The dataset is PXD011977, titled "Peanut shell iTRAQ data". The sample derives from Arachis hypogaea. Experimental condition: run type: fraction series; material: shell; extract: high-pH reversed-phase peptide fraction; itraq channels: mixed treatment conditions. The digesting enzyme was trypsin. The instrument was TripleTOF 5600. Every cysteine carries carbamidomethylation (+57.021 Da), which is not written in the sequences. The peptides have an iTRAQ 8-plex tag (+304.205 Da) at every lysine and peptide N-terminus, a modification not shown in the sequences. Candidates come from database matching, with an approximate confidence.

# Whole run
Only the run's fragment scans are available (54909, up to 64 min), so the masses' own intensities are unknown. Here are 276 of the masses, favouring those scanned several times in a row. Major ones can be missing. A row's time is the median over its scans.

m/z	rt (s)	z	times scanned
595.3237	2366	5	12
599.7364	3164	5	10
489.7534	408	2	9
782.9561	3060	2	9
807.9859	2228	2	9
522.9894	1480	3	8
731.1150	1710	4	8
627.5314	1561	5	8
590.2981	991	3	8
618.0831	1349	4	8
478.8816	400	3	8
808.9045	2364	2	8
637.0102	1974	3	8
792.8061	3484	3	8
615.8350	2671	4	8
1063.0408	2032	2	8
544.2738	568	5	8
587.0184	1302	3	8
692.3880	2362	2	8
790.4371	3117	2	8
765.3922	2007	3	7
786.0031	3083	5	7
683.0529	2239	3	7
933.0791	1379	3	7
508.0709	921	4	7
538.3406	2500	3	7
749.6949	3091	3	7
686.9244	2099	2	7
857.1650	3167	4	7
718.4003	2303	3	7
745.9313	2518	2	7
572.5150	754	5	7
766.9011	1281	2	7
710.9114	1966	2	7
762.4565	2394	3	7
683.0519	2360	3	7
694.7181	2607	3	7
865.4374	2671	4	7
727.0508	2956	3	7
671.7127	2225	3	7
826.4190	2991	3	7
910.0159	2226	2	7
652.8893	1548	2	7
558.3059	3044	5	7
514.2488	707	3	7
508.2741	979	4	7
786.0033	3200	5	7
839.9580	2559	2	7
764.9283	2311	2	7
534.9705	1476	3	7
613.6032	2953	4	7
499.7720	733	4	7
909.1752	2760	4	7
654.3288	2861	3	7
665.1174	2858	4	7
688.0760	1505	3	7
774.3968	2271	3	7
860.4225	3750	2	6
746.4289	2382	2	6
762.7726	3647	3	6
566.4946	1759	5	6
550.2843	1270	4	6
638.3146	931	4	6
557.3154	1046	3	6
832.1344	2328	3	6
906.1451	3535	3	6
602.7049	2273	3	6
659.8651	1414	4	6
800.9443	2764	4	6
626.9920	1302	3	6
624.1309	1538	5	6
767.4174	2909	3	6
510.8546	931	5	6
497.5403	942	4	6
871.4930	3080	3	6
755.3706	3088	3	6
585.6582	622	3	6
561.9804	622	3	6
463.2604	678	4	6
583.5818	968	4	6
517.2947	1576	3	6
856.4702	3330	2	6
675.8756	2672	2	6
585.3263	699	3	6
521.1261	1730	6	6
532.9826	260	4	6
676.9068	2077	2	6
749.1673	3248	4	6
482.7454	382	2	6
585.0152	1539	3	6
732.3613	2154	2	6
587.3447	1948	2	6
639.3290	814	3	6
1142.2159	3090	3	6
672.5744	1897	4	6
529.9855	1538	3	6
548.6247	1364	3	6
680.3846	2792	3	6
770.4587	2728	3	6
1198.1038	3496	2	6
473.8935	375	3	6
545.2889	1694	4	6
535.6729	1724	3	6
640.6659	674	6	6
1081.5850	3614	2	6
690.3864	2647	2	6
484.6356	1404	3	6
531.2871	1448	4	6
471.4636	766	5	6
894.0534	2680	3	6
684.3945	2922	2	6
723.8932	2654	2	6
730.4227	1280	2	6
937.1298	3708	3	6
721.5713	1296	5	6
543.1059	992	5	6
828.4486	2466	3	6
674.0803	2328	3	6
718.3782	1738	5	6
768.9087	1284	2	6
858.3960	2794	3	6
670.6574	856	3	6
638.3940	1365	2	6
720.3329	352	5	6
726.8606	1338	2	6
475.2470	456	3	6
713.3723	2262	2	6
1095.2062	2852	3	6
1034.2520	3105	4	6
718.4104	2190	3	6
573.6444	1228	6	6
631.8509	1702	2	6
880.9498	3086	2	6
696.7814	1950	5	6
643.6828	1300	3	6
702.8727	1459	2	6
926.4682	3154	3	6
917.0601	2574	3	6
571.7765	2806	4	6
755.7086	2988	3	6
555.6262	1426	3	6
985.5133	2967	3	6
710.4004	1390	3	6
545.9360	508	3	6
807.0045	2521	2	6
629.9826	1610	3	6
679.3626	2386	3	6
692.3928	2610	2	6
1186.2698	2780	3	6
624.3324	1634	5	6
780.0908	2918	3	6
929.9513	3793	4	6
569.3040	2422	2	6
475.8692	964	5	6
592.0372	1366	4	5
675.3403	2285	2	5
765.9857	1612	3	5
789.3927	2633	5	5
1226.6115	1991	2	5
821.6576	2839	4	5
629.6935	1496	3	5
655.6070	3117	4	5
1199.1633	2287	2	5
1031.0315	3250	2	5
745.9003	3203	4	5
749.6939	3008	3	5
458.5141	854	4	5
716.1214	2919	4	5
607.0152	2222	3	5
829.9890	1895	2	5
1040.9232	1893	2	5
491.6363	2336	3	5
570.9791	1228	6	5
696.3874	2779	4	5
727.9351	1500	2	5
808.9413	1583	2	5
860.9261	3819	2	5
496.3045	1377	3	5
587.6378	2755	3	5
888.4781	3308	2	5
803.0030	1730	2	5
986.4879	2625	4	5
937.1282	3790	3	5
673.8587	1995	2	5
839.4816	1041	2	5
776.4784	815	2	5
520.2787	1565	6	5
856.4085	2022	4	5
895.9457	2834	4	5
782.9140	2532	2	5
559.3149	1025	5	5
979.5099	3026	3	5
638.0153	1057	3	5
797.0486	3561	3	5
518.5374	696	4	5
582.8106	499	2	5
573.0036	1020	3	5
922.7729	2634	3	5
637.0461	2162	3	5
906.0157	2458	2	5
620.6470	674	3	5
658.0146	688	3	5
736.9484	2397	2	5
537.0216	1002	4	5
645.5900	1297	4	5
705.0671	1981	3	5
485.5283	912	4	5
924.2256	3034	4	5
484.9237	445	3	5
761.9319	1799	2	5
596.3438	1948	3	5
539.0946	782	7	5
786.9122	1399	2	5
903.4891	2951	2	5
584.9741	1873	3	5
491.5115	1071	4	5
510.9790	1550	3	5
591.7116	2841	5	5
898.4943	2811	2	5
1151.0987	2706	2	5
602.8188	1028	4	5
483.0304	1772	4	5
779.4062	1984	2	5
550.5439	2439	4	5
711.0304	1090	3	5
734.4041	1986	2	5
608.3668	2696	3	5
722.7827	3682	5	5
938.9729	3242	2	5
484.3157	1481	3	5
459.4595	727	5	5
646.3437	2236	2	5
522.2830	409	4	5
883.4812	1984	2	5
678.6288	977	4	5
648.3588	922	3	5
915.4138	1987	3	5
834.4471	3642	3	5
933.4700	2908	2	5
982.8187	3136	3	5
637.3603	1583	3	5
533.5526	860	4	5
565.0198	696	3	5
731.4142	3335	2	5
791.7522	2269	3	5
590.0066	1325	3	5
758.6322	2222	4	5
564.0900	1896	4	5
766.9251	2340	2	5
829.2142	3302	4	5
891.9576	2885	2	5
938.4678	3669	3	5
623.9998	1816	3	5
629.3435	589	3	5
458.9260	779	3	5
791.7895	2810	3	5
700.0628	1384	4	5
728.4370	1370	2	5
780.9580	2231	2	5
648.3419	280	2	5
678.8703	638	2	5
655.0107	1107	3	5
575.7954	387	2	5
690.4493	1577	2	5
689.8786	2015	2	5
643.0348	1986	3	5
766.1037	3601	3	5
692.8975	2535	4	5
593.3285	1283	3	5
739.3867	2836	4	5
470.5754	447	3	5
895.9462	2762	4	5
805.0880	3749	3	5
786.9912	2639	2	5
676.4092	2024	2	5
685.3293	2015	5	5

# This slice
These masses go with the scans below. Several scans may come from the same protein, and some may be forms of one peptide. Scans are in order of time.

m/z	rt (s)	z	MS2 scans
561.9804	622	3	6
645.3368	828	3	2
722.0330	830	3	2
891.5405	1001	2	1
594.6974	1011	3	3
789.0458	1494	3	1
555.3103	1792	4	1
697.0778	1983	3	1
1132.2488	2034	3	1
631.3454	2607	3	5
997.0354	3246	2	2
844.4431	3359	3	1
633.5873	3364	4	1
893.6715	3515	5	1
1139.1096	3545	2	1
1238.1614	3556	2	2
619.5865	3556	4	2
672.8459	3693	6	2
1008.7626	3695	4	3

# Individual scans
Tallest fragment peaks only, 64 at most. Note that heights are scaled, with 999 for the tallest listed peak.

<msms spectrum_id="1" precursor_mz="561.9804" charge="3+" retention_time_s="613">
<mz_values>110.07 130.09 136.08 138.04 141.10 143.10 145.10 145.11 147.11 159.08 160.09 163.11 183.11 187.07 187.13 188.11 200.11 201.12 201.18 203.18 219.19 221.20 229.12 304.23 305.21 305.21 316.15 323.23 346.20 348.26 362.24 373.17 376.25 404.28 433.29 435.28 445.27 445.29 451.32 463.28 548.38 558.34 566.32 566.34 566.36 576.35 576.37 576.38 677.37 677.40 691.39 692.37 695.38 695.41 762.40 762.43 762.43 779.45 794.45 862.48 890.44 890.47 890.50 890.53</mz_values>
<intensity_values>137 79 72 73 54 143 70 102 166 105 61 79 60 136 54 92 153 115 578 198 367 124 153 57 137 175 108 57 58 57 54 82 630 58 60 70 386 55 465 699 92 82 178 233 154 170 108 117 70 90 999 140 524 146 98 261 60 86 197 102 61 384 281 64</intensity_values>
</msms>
Peptide: ASIDAQVEDK (99%)
Peak labels:
- y1 +K, 451.32
- y2 +D, 566.34
- y3 +E, 695.38
- y4 +V, 794.45
- b1 +A, 376.25
- b2 +S, 463.28
- b3 +I, 576.37
- b4 +D, 691.39
- b5 +A, 762.43
- b6 +Q, 890.50
- y3-18, 677.37
- b2-18, 445.27
- a1, 348.26
- a2, 435.28
- a3, 548.38
- int. SI, 201.12
- int. SID, 316.15
- cleaved tag, 305.21

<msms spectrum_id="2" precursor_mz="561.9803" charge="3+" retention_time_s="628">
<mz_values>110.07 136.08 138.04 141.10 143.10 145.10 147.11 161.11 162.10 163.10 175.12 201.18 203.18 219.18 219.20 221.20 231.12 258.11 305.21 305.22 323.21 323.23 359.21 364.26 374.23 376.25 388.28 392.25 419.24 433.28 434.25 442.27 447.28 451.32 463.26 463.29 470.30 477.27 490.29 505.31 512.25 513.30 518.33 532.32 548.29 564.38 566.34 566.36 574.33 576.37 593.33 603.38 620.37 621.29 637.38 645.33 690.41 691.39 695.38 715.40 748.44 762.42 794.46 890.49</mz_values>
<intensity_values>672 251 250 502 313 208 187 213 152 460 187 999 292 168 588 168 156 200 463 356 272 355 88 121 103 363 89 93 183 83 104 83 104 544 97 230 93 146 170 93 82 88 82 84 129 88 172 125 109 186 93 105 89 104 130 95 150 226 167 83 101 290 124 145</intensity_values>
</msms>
The same precursor as scan 1 and at about the same time. Shared peaks include that scan's b3, b4, b5, b6, y1, y2, y3 and y4.
Peptide: ASIDAQVEDK (99%)
Peak labels:
- y1 +K, 451.32
- y2 +D, 566.34
- y3 +E, 695.38
- y4 +V, 794.46
- b1 +A, 376.25
- b3 +SI, 576.37
- b4 +D, 691.39
- b5 +A, 762.42
- b6 +Q, 890.49
- cleaved tag, 305.21

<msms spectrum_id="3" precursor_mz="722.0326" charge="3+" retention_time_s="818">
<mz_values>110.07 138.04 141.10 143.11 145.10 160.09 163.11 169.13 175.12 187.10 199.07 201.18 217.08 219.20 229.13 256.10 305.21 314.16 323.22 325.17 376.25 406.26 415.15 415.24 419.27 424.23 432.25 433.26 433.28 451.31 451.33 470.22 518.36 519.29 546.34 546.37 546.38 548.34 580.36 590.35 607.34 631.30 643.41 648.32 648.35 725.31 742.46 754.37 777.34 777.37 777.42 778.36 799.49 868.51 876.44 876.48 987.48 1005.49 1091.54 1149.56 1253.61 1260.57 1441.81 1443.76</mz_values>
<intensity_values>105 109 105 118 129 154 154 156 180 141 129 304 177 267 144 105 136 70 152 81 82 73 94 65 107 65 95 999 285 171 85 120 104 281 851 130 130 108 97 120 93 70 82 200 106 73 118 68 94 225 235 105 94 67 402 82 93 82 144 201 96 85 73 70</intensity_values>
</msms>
Peptide: QIPVGSEGSEVEESSVAR (90%)
Peak labels:
- y4, 432.25
- y5 +S, 519.29
- y6 +E, 648.32
- y7 +E, 777.37
- y8 +V, 876.44
- y9 +E, 1005.49
- b3 +QIP, 643.41
- b5 +VG, 799.49
- y2-17, 229.13
- y4-17, 415.24
- y6-17, 631.30
- y9-18, 987.48
- y12-18, 1260.57
- b6-18, 868.51
- a2, 518.36
- int. PVGSE, 470.22
- cleaved tag, 305.21

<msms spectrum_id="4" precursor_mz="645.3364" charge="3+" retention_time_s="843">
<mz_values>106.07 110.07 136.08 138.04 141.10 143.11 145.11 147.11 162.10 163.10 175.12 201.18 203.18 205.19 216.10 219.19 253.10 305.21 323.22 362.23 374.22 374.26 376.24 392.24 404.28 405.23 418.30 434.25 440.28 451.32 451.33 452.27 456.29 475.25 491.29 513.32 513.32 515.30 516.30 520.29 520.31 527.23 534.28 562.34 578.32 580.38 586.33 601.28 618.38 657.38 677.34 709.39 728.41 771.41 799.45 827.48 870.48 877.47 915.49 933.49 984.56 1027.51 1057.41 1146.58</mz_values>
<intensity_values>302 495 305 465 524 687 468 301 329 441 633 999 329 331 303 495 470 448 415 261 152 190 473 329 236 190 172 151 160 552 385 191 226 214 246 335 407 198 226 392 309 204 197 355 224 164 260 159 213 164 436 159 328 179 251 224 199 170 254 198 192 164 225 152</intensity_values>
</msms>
Peptide: SQPASSAMAAAAATAPAR (90%)
Peak labels:
- y1 +R, 175.12
- y5, 515.30
- y6 +A, 586.33
- y8 +AA, 728.41
- y9 +A, 799.45
- y10 +A, 870.48
- b1 +S, 392.24
- b2 +Q, 520.31
- b7, 933.49
- b7-18, 915.49

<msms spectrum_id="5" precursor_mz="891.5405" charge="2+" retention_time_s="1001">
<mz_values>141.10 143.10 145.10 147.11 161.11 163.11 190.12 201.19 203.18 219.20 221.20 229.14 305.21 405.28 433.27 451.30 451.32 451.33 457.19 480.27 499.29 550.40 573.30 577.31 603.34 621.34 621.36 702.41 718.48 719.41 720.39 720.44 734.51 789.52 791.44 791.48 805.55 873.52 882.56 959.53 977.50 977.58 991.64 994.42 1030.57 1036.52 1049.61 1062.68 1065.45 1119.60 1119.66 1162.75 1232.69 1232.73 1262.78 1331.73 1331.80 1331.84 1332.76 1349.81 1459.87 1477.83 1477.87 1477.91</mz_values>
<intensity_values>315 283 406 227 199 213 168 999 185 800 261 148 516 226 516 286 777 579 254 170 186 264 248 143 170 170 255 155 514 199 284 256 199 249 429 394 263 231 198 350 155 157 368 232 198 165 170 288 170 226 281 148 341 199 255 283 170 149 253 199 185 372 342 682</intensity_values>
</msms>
Peptide: QSTVAVSAALVK (99%)
Peak labels:
- y1 +K, 451.32
- y2 +V, 550.40
- y4 +AL, 734.51
- y5 +A, 805.55
- y7 +VS, 991.64
- y8 +A, 1062.68
- y10 +TV, 1262.78
- y11 +S, 1349.81
- b1 +Q, 433.27
- b10, 1232.73
- b11 +V, 1331.80
- y11-18, 1331.84
- b3-18, 603.34
- b4-18, 702.41
- b7-18, 959.53
- b8-18, 1030.57
- a1, 405.28
- p-18^2+, 882.56
- cleaved tag, 305.21

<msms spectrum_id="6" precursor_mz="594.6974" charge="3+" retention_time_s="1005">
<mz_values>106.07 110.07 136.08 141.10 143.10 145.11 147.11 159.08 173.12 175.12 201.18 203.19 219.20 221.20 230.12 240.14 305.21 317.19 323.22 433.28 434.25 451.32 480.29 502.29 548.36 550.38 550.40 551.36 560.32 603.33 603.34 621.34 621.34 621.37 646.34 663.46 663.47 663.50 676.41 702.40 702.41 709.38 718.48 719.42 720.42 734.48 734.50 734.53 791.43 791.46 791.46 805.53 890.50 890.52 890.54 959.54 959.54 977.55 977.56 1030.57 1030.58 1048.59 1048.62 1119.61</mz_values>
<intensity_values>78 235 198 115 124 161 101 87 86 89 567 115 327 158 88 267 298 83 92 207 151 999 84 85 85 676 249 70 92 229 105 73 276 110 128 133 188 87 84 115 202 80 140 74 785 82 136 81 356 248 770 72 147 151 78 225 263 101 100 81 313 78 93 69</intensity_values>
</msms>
The same neutral mass as scan 5, in a different charge state and at about the same time. The peaks in common include that scan's b1, y1 and y4.
Peptide: QSTVAVSAALVK (99%)
Peak labels:
- y1 +K, 451.32
- y2 +V, 550.38
- y3 +L, 663.47
- y4 +A, 734.50
- y5 +A, 805.53
- b1 +Q, 433.28
- b3 +ST, 621.34
- b4 +V, 720.42
- b5 +A, 791.46
- b6 +V, 890.52
- b7 +S, 977.56
- b8 +A, 1048.59
- b9 +A, 1119.61
- b2-18, 502.29
- b3-18, 603.34
- b4-18, 702.41
- b7-18, 959.54
- b8-18, 1030.58

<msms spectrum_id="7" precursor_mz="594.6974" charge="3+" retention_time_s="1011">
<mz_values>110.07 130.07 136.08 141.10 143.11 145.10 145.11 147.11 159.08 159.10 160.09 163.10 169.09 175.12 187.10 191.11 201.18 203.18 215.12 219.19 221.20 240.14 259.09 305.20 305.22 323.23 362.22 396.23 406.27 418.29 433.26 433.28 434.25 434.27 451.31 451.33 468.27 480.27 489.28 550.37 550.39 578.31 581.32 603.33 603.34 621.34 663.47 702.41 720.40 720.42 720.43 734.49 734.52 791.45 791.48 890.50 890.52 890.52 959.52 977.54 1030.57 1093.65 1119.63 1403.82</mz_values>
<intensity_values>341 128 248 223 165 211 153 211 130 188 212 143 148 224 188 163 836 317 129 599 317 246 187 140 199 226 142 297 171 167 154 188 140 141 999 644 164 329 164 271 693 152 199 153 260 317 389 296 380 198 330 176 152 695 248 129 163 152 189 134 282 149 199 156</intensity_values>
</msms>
The same precursor as scan 6 and at about the same time. Recurring here: scan 6's b4, b5, b6, b7, b9, y2, y3 and y4.
Peptide: QSTVAVSAALVK (99%)
Peak labels:
- y2 +VK, 550.39
- y3 +L, 663.47
- y4 +A, 734.52
- b3 +QST, 621.34
- b4 +V, 720.42
- b5 +A, 791.45
- b6 +V, 890.52
- b7 +S, 977.54
- b9 +AA, 1119.63
- b3-18, 603.34
- b4-18, 702.41
- b8-18, 1030.57

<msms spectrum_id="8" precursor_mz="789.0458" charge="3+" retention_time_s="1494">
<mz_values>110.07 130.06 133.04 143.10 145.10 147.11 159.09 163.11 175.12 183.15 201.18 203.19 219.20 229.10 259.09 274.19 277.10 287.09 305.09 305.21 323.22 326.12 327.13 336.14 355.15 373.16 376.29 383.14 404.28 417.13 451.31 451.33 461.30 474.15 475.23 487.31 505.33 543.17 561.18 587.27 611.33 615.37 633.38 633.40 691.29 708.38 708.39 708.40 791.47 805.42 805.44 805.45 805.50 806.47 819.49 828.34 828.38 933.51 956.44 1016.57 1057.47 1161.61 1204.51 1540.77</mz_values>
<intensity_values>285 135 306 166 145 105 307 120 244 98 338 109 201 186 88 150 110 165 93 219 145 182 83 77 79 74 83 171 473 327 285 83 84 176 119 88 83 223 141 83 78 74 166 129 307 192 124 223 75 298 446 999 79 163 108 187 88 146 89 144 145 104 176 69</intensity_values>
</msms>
Peptide: VTQWNLDFTQHSEQGDR (99%)
Peak labels:
- y1 +R, 175.12
- y4 +QGD, 475.23
- y6 +SE, 691.29
- y7 +H, 828.38
- y8 +Q, 956.44
- y9 +T, 1057.47
- b1 +V, 404.28
- b2 +T, 505.33
- b3 +Q, 633.40
- b4 +W, 819.49
- b5 +N, 933.51
- b7 +LD, 1161.61
- b3-18, 615.37
- a1, 376.29
- imm H, 110.07
- imm W, 159.09

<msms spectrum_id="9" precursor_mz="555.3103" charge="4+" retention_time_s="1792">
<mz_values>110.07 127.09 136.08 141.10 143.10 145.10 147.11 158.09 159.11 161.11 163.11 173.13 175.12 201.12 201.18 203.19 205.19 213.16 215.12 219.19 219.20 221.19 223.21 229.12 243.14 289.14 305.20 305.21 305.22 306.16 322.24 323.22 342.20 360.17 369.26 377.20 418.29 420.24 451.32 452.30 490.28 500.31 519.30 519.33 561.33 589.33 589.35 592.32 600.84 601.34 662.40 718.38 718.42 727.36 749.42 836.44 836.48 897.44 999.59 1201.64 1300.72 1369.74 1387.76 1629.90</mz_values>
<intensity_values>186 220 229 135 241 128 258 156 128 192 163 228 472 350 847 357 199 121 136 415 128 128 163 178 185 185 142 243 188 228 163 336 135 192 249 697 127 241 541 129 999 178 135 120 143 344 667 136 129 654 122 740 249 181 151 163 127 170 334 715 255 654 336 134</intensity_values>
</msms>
Peptide: KFDSDVSLEVIAMR (99%)
Peak labels:
- y1 +R, 175.12
- y2 +M, 306.16
- y3 +A, 377.20
- y4 +I, 490.28
- y5 +V, 589.35
- y6 +E, 718.38
- b1^2+ +K, 369.26
- b3 +FD, 999.59
- b3^2+, 500.31
- b5^2+ +SD, 601.34
- b6 +V, 1300.72
- b7 +S, 1387.76
- b9 +LE, 1629.90
- y1-17, 158.09
- y2-17, 289.14
- y3-17, 360.17
- y11-18, 1201.64
- b7-18, 1369.74
- int. SL, 201.12
- int. VI, 213.16
- int. LEV, 342.20
- cleaved tag, 305.21

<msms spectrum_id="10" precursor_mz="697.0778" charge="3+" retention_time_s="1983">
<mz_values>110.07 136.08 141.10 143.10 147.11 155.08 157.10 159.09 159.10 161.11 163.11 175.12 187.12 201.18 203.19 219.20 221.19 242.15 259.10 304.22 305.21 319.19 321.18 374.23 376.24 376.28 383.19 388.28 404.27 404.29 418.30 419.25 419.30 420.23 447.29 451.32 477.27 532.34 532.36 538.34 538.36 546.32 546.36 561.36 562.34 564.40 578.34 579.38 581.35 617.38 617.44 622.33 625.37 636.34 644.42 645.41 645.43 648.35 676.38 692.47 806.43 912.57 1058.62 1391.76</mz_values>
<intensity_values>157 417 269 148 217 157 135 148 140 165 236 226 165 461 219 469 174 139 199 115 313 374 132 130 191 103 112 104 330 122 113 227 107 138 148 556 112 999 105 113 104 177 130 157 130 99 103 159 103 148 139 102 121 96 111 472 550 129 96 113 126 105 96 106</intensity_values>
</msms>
Peptide: VQLPGLN(+0.98)QELLQK (75%); else VQLPGLNQ(+0.98)ELLQK (20%)
The fragments leave the site open.
Peak labels (best match):
- y1 +K, 451.32
- y2 +Q, 579.38
- y3 +L, 692.47
- b2 +VQ, 532.34
- b3 +L, 645.43
- b6 +PGL, 912.57
- a1, 376.28
- a3, 617.44
- int. PGLN(+0.98), 383.19
- cleaved tag, 305.21

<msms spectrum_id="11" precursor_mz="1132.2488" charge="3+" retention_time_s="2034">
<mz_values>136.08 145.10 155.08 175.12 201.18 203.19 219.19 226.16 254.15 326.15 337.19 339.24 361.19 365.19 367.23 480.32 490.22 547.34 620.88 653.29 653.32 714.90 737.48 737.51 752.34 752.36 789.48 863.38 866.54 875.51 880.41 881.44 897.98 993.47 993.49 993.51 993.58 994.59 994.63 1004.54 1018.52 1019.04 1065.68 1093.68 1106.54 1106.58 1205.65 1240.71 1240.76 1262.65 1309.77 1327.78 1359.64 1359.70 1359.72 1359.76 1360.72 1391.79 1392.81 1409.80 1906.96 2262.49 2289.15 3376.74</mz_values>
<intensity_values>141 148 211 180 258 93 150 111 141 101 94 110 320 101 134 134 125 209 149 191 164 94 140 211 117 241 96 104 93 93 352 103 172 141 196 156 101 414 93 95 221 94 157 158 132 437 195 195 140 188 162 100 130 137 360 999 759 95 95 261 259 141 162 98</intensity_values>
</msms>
Peptide: KEQVFSTYSDNQPGVLIQVYEGER (99%)
Peak labels:
- y1 +R, 175.12
- y3 +GE, 361.19
- y4 +E, 490.22
- y5 +Y, 653.29
- y6 +V, 752.36
- y7 +Q, 880.41
- y8 +I, 993.49
- y9 +L, 1106.58
- y10 +V, 1205.65
- y11 +G, 1262.65
- y12 +P, 1359.72
- b1 +K, 737.51
- b3 +EQ, 994.63
- b4 +V, 1093.68
- b4^2+, 547.34
- b5 +F, 1240.76
- b5^2+, 620.88
- b6 +S, 1327.78
- b12^2+, 1018.52
- y7-17, 863.38
- b6-18, 1309.77
- a4, 1065.68
- int. PGV, 254.15
- imm Y, 136.08

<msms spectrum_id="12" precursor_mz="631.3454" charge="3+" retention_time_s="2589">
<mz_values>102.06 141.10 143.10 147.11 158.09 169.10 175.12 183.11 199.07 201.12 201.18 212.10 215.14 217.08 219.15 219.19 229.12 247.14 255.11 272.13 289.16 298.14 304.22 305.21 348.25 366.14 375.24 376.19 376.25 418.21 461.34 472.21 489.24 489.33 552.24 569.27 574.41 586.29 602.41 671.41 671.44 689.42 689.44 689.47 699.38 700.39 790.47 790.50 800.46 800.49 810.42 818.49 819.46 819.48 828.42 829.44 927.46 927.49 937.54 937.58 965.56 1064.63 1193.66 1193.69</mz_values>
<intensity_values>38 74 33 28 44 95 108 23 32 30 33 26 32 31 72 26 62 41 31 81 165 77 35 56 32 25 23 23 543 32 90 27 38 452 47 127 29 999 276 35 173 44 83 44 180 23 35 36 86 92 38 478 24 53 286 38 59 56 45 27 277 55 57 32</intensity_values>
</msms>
Peptide: ALLSEFVEIPAENR (99%)
Peak labels:
- y1 +R, 175.12
- y2 +N, 289.16
- y3 +E, 418.21
- y4 +A, 489.24
- y5 +P, 586.29
- y6 +I, 699.38
- y7 +E, 828.42
- y8 +V, 927.49
- b1 +A, 376.25
- b2 +L, 489.33
- b3 +L, 602.41
- b4 +S, 689.44
- b5 +E, 818.49
- b6 +F, 965.56
- b7 +V, 1064.63
- b8 +E, 1193.66
- y1-17, 158.09
- y2-17, 272.13
- y4-17, 472.21
- y5-17, 569.27
- y7-18, 810.42
- b4-18, 671.44
- b5-18, 800.49
- a2, 461.34
- int. PA-28, 141.10
- int. PA, 169.10
- int. LS-18, 183.11
- int. SE-18, 199.07
- int. LS, 201.12
- int. SE, 217.08
- int. FV-28, 219.15
- int. VE, 229.12
- int. FV, 247.14
- int. PAE, 298.14
- int. EFV, 376.19
- imm E, 102.06
- cleaved tag, 305.21

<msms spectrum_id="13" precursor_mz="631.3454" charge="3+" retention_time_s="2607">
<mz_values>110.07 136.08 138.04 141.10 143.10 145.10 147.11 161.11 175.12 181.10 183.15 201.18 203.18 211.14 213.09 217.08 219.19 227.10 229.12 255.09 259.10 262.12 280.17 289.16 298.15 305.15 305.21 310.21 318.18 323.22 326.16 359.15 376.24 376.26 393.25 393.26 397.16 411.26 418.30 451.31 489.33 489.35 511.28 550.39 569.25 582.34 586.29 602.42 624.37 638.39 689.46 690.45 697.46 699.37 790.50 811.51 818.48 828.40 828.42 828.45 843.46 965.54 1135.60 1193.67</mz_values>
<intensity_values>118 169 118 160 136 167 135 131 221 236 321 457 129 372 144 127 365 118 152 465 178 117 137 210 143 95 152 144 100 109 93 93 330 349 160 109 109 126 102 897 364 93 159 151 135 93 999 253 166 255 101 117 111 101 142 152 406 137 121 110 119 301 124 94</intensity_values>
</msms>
The same precursor as scan 12 and at about the same time. Shared peaks include that scan's b5, b6, b8, y1, y2, y5, y6 and y7.
Peptide: ALLSEFVEIPAENR (99%)
Peak labels:
- y1 +R, 175.12
- y2 +N, 289.16
- y5 +PAE, 586.29
- y6 +I, 699.37
- y7 +E, 828.42
- b1 +A, 376.26
- b2 +L, 489.33
- b3 +L, 602.42
- b4 +S, 689.46
- b5 +E, 818.48
- b6 +F, 965.54
- b8 +VE, 1193.67
- a5, 790.50
- cleaved tag, 305.21

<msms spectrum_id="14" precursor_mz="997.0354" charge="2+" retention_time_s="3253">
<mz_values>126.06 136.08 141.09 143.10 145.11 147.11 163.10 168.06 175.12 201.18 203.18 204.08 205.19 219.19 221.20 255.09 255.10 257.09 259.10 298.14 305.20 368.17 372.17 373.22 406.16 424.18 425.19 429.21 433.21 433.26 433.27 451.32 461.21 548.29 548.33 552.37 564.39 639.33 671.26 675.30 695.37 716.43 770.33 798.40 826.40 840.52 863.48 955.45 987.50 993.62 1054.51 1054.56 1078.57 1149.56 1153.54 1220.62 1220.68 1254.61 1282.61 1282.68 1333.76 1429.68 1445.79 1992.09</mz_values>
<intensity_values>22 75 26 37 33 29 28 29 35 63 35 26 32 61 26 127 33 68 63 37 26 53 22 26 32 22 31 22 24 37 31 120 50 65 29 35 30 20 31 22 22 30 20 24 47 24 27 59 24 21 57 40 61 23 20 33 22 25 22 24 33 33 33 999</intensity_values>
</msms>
Peptide: QDFMEVVEFLK (99%)
Peak labels:
- y1 +K, 451.32
- y2 +L, 564.39
- y4 +EF, 840.52
- y9, 1445.79
- b1 +Q, 433.27
- b2 +D, 548.29
- b3 +F, 695.37
- b4 +M, 826.40
- b5 +E, 955.45
- b6 +V, 1054.51
- b8 +VE, 1282.61
- b9 +F, 1429.68
- a4, 798.40

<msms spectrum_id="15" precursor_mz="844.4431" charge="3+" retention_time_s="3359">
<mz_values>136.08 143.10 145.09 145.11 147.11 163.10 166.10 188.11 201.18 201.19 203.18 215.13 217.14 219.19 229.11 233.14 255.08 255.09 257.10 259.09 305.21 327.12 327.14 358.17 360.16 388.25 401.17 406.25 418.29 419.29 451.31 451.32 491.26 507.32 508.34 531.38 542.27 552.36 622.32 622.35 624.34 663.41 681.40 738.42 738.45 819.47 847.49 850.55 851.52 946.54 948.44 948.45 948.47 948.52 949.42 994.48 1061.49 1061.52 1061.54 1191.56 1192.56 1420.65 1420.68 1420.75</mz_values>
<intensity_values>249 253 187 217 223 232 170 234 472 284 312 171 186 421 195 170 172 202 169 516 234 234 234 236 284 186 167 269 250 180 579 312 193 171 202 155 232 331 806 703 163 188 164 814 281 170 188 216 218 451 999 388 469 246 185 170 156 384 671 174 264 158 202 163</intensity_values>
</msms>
Peptide: TTDPNDLMLDFLLGETK (99%)
Peak labels:
- y1 +K, 451.32
- y2 +T, 552.36
- y3 +E, 681.40
- y4 +G, 738.42
- y5 +L, 851.52
- b1 +T, 406.25
- b2 +T, 507.32
- b3 +D, 622.32
- b6 +PND, 948.45
- b7 +L, 1061.54
- b8 +M, 1192.56
- b10 +LD, 1420.68
- y3-18, 663.41
- int. DPN, 327.12
- int. DLM, 360.16
- cleaved tag, 305.21

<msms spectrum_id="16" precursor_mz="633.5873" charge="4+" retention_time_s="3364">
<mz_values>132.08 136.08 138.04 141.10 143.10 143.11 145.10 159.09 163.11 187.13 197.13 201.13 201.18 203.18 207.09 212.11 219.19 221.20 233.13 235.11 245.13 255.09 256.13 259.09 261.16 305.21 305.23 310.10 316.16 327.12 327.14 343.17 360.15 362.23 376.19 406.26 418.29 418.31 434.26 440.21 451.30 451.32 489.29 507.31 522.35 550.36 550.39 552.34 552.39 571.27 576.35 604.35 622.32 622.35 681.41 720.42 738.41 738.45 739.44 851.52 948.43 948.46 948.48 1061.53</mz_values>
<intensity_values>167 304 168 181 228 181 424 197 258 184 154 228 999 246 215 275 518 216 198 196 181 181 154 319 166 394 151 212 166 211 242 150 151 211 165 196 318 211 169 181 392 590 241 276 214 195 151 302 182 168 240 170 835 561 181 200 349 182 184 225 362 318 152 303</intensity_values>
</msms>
The same neutral mass as scan 15, in a different charge state and at about the same time. The peaks in common include scan 15's b2, b3, b6, b7, y1, y3 and y5.
Peptide: TTDPNDLMLDFLLGETK (99%)
Peak labels:
- y1 +K, 451.32
- y3 +ET, 681.41
- y5 +LG, 851.52
- b1 +T, 406.26
- b2 +T, 507.31
- b3 +D, 622.32
- b6 +PND, 948.46
- b7 +L, 1061.53
- y4-18, 720.42
- b2-18, 489.29
- int. LDF, 376.19
- cleaved tag, 305.21

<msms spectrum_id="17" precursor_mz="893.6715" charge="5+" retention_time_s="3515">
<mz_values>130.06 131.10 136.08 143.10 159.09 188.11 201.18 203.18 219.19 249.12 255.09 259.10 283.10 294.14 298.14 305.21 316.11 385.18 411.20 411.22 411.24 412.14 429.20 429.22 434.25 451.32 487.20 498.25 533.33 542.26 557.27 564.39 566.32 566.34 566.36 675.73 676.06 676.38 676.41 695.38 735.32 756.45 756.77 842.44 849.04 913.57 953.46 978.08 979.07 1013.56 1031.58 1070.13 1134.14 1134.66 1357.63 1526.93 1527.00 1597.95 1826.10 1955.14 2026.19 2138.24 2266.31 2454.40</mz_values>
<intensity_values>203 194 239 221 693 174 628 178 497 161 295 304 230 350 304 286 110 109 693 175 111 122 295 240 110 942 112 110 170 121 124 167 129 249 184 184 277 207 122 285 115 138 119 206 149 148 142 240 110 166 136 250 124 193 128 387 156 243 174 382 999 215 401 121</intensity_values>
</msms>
Peptide: KKIEDAVEEAIQWLEGNQLAEADEFEDK (90%)
Peak labels:
- y1 +K, 451.32
- y2 +D, 566.34
- y3 +E, 695.38
- y4 +F, 842.44
- y9, 1357.63
- b5, 1526.93
- b6^3+ +A, 533.33
- b7^2+ +V, 849.04
- b7^3+, 566.36
- b8 +E, 1826.10
- b8^2+, 913.57
- b9 +E, 1955.14
- b9^2+, 978.08
- b10 +A, 2026.19
- b10^3+, 676.06
- b11^2+ +I, 1070.13
- b12^3+ +Q, 756.45
- int. EDA, 316.11
- imm W, 159.09
- cleaved tag, 305.21

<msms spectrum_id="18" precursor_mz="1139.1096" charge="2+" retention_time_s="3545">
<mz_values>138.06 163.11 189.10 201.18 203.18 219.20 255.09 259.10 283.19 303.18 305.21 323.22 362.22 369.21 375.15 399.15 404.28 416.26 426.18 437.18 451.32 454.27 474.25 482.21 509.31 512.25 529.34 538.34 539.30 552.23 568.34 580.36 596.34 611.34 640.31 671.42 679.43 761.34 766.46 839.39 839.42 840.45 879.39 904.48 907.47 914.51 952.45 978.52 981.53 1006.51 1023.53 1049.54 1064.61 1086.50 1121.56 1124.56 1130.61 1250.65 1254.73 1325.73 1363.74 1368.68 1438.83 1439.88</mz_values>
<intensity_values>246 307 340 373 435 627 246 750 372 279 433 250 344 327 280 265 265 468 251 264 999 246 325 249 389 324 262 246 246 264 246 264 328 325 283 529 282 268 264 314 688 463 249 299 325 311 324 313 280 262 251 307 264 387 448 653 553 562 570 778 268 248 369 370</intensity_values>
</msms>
Peptide: GFSGADLANLLNEAAILAGR (99%)
Peak labels:
- y3 +AGR, 303.18
- y4 +L, 416.26
- y5 +I, 529.34
- y7 +AA, 671.42
- y9 +NE, 914.51
- y12 +NLL, 1254.73
- y13 +A, 1325.73
- y14 +L, 1438.83
- b3 +GFS, 596.34
- b6 +GAD, 839.42
- b8 +LA, 1023.53
- b10 +NL, 1250.65
- b11 +L, 1363.74
- a3, 568.34
- p-17^2+, 1130.61
- cleaved tag, 305.21

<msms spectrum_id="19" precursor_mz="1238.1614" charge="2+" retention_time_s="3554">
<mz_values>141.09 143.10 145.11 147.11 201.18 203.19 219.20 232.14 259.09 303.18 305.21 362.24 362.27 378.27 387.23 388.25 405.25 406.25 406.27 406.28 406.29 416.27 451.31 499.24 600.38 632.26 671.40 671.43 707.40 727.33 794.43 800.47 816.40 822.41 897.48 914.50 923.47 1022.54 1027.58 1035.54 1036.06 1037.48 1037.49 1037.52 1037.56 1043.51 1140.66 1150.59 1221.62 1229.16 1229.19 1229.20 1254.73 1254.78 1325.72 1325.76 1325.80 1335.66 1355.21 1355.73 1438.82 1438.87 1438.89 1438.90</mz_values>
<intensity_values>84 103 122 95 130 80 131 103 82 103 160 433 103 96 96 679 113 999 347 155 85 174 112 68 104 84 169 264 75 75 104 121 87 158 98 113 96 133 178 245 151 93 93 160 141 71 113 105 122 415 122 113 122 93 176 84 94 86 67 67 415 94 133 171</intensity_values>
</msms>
Against scan 18, the neutral mass is about 198.10 Da heavier. Recurring here: scan 18's y3, y4, y7, y9, y12, y13 and y14. Moved by the same mass: that scan's b3 to 794.43 (b5 here), b6 to 1037.52 (b8 here), b8 to 1221.62 (b10 here).
Peptide: TPGFSGADLANLLNEAAILAGR (99%)
Peak labels:
- y2 +GR, 232.14
- y3 +A, 303.18
- y4 +L, 416.27
- y6 +AI, 600.38
- y7 +A, 671.43
- y8 +E, 800.47
- y9 +N, 914.50
- y10 +L, 1027.58
- y11 +L, 1140.66
- y12 +N, 1254.73
- y13 +A, 1325.76
- y14 +L, 1438.82
- y21^2+, 1035.54
- b4, 707.40
- b5 +S, 794.43
- b8 +GAD, 1037.52
- b9 +L, 1150.59
- b10 +A, 1221.62
- b11 +N, 1335.66
- y9-17, 897.48
- a1, 378.27
- p-18^2+, 1229.19
- cleaved tag, 305.21

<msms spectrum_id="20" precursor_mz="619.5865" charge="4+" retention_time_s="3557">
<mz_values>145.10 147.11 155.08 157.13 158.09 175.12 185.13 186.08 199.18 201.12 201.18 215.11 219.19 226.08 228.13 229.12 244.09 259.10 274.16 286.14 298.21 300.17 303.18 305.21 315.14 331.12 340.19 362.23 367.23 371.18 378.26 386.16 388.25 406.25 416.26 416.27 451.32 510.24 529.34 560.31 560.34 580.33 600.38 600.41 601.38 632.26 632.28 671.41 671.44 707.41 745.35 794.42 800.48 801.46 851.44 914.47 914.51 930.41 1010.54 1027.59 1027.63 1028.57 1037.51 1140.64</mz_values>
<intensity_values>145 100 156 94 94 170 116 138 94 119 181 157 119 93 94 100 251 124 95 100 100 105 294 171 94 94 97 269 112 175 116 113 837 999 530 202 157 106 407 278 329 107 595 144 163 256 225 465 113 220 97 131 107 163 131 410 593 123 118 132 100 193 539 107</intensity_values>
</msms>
Same neutral mass as scan 19, in a different charge state and at about the same time. The peaks in common include scan 19's b5, b8, y3, y4, y6, y8, y9 and y10.
Peptide: TPGFSGADLANLLNEAAILAGR (99%)
Peak labels:
- y1 +R, 175.12
- y3 +AG, 303.18
- y4 +L, 416.26
- y5 +I, 529.34
- y6 +A, 600.38
- y7 +A, 671.41
- y8 +E, 800.48
- y9 +N, 914.51
- y10 +L, 1027.59
- b1 +T, 406.25
- b3 +PG, 560.34
- b4 +F, 707.41
- b5 +S, 794.42
- b6 +G, 851.44
- b8 +AD, 1037.51
- y1-17, 158.09
- y2-17, 215.11
- y10-17, 1010.54
- a1, 378.26
- int. LA-28, 157.13
- int. LA, 185.13
- int. NE-18, 226.08
- int. NL, 228.13
- int. NE, 244.09
- int. AIL, 298.21
- int. SGAD, 331.12

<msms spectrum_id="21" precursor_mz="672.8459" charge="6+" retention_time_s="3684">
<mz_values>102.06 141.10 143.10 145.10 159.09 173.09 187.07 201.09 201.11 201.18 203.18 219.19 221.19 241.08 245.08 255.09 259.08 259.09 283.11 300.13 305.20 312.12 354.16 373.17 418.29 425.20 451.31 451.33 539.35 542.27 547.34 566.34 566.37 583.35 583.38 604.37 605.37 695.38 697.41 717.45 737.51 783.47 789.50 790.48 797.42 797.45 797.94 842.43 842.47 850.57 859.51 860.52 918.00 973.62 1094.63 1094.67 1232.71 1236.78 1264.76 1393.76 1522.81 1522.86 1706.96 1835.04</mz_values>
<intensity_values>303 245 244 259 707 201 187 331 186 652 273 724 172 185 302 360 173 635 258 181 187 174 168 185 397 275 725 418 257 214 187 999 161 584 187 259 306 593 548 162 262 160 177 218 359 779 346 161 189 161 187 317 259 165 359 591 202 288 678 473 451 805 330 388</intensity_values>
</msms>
Relative to scan 17, the neutral mass is about 432.29 Da lighter. Shared peaks include that scan's y1, y2 and y3. Shifted by that mass, divided by the ion's charge: that scan's b8^2+ to 697.41 (b7^2+ here), b9 to 1522.86 (b8 here).
Peptide: KIEDAVEEAIQWLEGNQLAEADEFEDK (90%)
Peak labels:
- y1 +K, 451.31
- y2 +D, 566.34
- y3 +E, 695.38
- y4 +F, 842.47
- b1 +K, 737.51
- b4 +IED, 1094.67
- b5^2+ +A, 583.35
- b6 +V, 1264.76
- b7^2+ +E, 697.41
- b8 +E, 1522.86
- b9^2+ +A, 797.45
- b10 +I, 1706.96
- b11 +Q, 1835.04
- b11^2+, 918.00
- b22-17^2+, 1522.81
- int. GNQ, 300.13
- imm E, 102.06
- imm W, 159.09

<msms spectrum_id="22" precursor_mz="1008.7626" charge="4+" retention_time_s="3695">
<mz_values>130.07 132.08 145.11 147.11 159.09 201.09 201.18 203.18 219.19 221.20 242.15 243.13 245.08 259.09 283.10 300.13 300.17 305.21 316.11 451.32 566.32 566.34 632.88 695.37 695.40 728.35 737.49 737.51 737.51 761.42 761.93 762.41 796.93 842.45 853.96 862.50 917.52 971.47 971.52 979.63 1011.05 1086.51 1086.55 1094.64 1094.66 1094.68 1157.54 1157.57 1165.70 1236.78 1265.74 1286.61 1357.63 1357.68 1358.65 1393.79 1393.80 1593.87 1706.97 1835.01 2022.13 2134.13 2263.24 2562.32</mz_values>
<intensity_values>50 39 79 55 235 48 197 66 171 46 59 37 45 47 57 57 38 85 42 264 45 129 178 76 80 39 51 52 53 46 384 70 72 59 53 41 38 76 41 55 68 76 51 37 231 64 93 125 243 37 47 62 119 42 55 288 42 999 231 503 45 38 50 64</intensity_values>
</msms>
The same neutral mass as scan 21, in a different charge state and at about the same time. Recurring here: scan 21's b1, b4, b10, b11, y1 and y2.
Peptide: KIEDAVEEAIQWLEGNQLAEADEFEDK (99%)
Peak labels:
- y1 +K, 451.32
- y2 +D, 566.34
- y3 +E, 695.40
- y4 +F, 842.45
- y6 +DE, 1086.51
- y7 +A, 1157.57
- y8 +E, 1286.61
- y9 +A, 1357.63
- b1 +K, 737.51
- b3 +IE, 979.63
- b4 +D, 1094.66
- b5 +A, 1165.70
- b6^2+ +V, 632.88
- b7 +E, 1393.80
- b8^2+ +E, 761.93
- b9 +A, 1593.87
- b10 +I, 1706.97
- b11 +Q, 1835.01
- b12^2+ +W, 1011.05
- b14 +LE, 2263.24
- b17 +GNQ, 2562.32
- int. EA, 201.09
- int. IQ, 242.15
- int. IE, 243.13
- int. ED, 245.08
- int. EE, 259.09
- int. WL, 300.17
- int. EDA, 316.11
- imm W, 159.09
- cleaved tag, 305.21

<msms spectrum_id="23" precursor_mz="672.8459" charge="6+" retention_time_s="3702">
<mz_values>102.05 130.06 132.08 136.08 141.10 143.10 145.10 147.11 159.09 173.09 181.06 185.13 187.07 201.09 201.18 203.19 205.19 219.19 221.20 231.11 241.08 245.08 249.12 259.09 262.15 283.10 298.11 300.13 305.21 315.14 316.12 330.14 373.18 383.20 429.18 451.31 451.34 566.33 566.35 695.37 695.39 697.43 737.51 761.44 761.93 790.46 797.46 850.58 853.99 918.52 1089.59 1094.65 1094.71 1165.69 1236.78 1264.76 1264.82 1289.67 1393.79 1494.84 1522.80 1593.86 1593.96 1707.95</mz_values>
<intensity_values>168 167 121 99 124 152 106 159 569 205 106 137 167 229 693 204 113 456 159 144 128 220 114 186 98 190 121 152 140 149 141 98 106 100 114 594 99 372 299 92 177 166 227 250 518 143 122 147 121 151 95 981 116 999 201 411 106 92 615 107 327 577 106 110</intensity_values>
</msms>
Same precursor as scan 21 and at about the same time. Shared peaks include scan 21's b1, b6, b9^2+, y1, y2 and y3.
Peptide: KIEDAVEEAIQWLEGNQLAEADEFEDK (90%)
Peak labels:
- y1 +K, 451.31
- y2 +D, 566.35
- y3 +E, 695.39
- b1 +K, 737.51
- b2 +I, 850.58
- b4 +ED, 1094.65
- b5 +A, 1165.69
- b6 +V, 1264.76
- b7 +E, 1393.79
- b8^2+ +E, 761.93
- b9 +A, 1593.86
- b9^2+, 797.46
- b10^2+ +I, 853.99
- b22-17^2+, 1522.80
- a6, 1236.78
- int. EA-28, 173.09
- int. AI, 185.13
- int. DA, 187.07
- int. EA, 201.09
- int. EE-18, 241.08
- int. ED, 245.08
- int. EE, 259.09
- int. GNQ, 300.13
- int. QW, 315.14
- imm E, 102.05
- imm W, 159.09
- cleaved tag, 305.21

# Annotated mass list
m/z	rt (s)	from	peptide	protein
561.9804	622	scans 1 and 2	ASIDAQVEDK	EFTS
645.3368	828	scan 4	SQPASSAMAAAAATAPAR	a variant or close relative of Phospho-2-dehydro-3-deoxyheptonate aldolase (A0A444Y924)
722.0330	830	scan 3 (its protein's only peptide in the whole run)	QIPVGSEGSEVEESSVAR	NADH dehydrogenase [ubiquinone] 1 alpha subcomplex subunit 12 (A0A445EX02) (rests on one peptide)
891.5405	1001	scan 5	QSTVAVSAALVK	EFTS
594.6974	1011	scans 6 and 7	QSTVAVSAALVK	EFTS
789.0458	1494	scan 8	VTQWNLDFTQHSEQGDR	Phospho-2-dehydro-3-deoxyheptonate aldolase (A0A444Y924)
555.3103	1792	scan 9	KFDSDVSLEVIAMR	AAA+ ATPase domain-containing protein (A0A445DM32)
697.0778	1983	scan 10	VQLPGLN(+0.98)QELLQK (site uncertain)	AAA+ ATPase domain-containing protein (A0A445DM32)
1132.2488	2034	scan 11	KEQVFSTYSDNQPGVLIQVYEGER	Heat shock cognate 70 kDa protein (A0A445A9Y6)
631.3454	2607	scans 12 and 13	ALLSEFVEIPAENR	AAA+ ATPase domain-containing protein (A0A445DM32)
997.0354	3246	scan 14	QDFMEVVEFLK	AAA+ ATPase domain-containing protein (A0A445DM32)
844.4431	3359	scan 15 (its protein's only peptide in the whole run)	TTDPNDLMLDFLLGETK	Glycosyltransferase (A0A445CG20) (rests on one peptide)
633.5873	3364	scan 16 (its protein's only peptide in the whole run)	TTDPNDLMLDFLLGETK	Glycosyltransferase (A0A445CG20) (rests on one peptide)
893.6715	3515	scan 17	KKIEDAVEEAIQWLEGNQLAEADEFEDK	Heat shock cognate 70 kDa protein (A0A445A9Y6)
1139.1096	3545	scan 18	GFSGADLANLLNEAAILAGR	AAA+ ATPase domain-containing protein (A0A445DM32)
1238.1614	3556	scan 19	TPGFSGADLANLLNEAAILAGR	AAA+ ATPase domain-containing protein (A0A445DM32)
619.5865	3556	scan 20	TPGFSGADLANLLNEAAILAGR	AAA+ ATPase domain-containing protein (A0A445DM32)
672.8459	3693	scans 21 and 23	KIEDAVEEAIQWLEGNQLAEADEFEDK	Heat shock cognate 70 kDa protein (A0A445A9Y6)
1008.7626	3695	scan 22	KIEDAVEEAIQWLEGNQLAEADEFEDK	Heat shock cognate 70 kDa protein (A0A445A9Y6)

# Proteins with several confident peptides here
- Scans 1, 2, 5, 6 and 7: 2 peptides of Elongation factor Ts, mitochondrial (EFTS, A0A445D3C0). These scans cover residues 649-658 and 927-938 of its 1138 residues.
- Scans 4 and 8: 2 peptides of Phospho-2-dehydro-3-deoxyheptonate aldolase (Ahy_B07g086167, A0A444Y924) or of its close relatives.
- Scans 9, 10, 12, 13, 14, 18, 19 and 20: 6 peptides of AAA+ ATPase domain-containing protein (Ahy_A03g010386, A0A445DM32). These scans cover residues 148-160, 248-258, 425-460 and 676-689 of its 700 residues.
- Scans 11, 17, 21, 22 and 23: 3 peptides of Heat shock cognate 70 kDa protein (Ahy_B03g068396, A0A445A9Y6). These scans cover residues 438-461 and 582-609 of its 657 residues.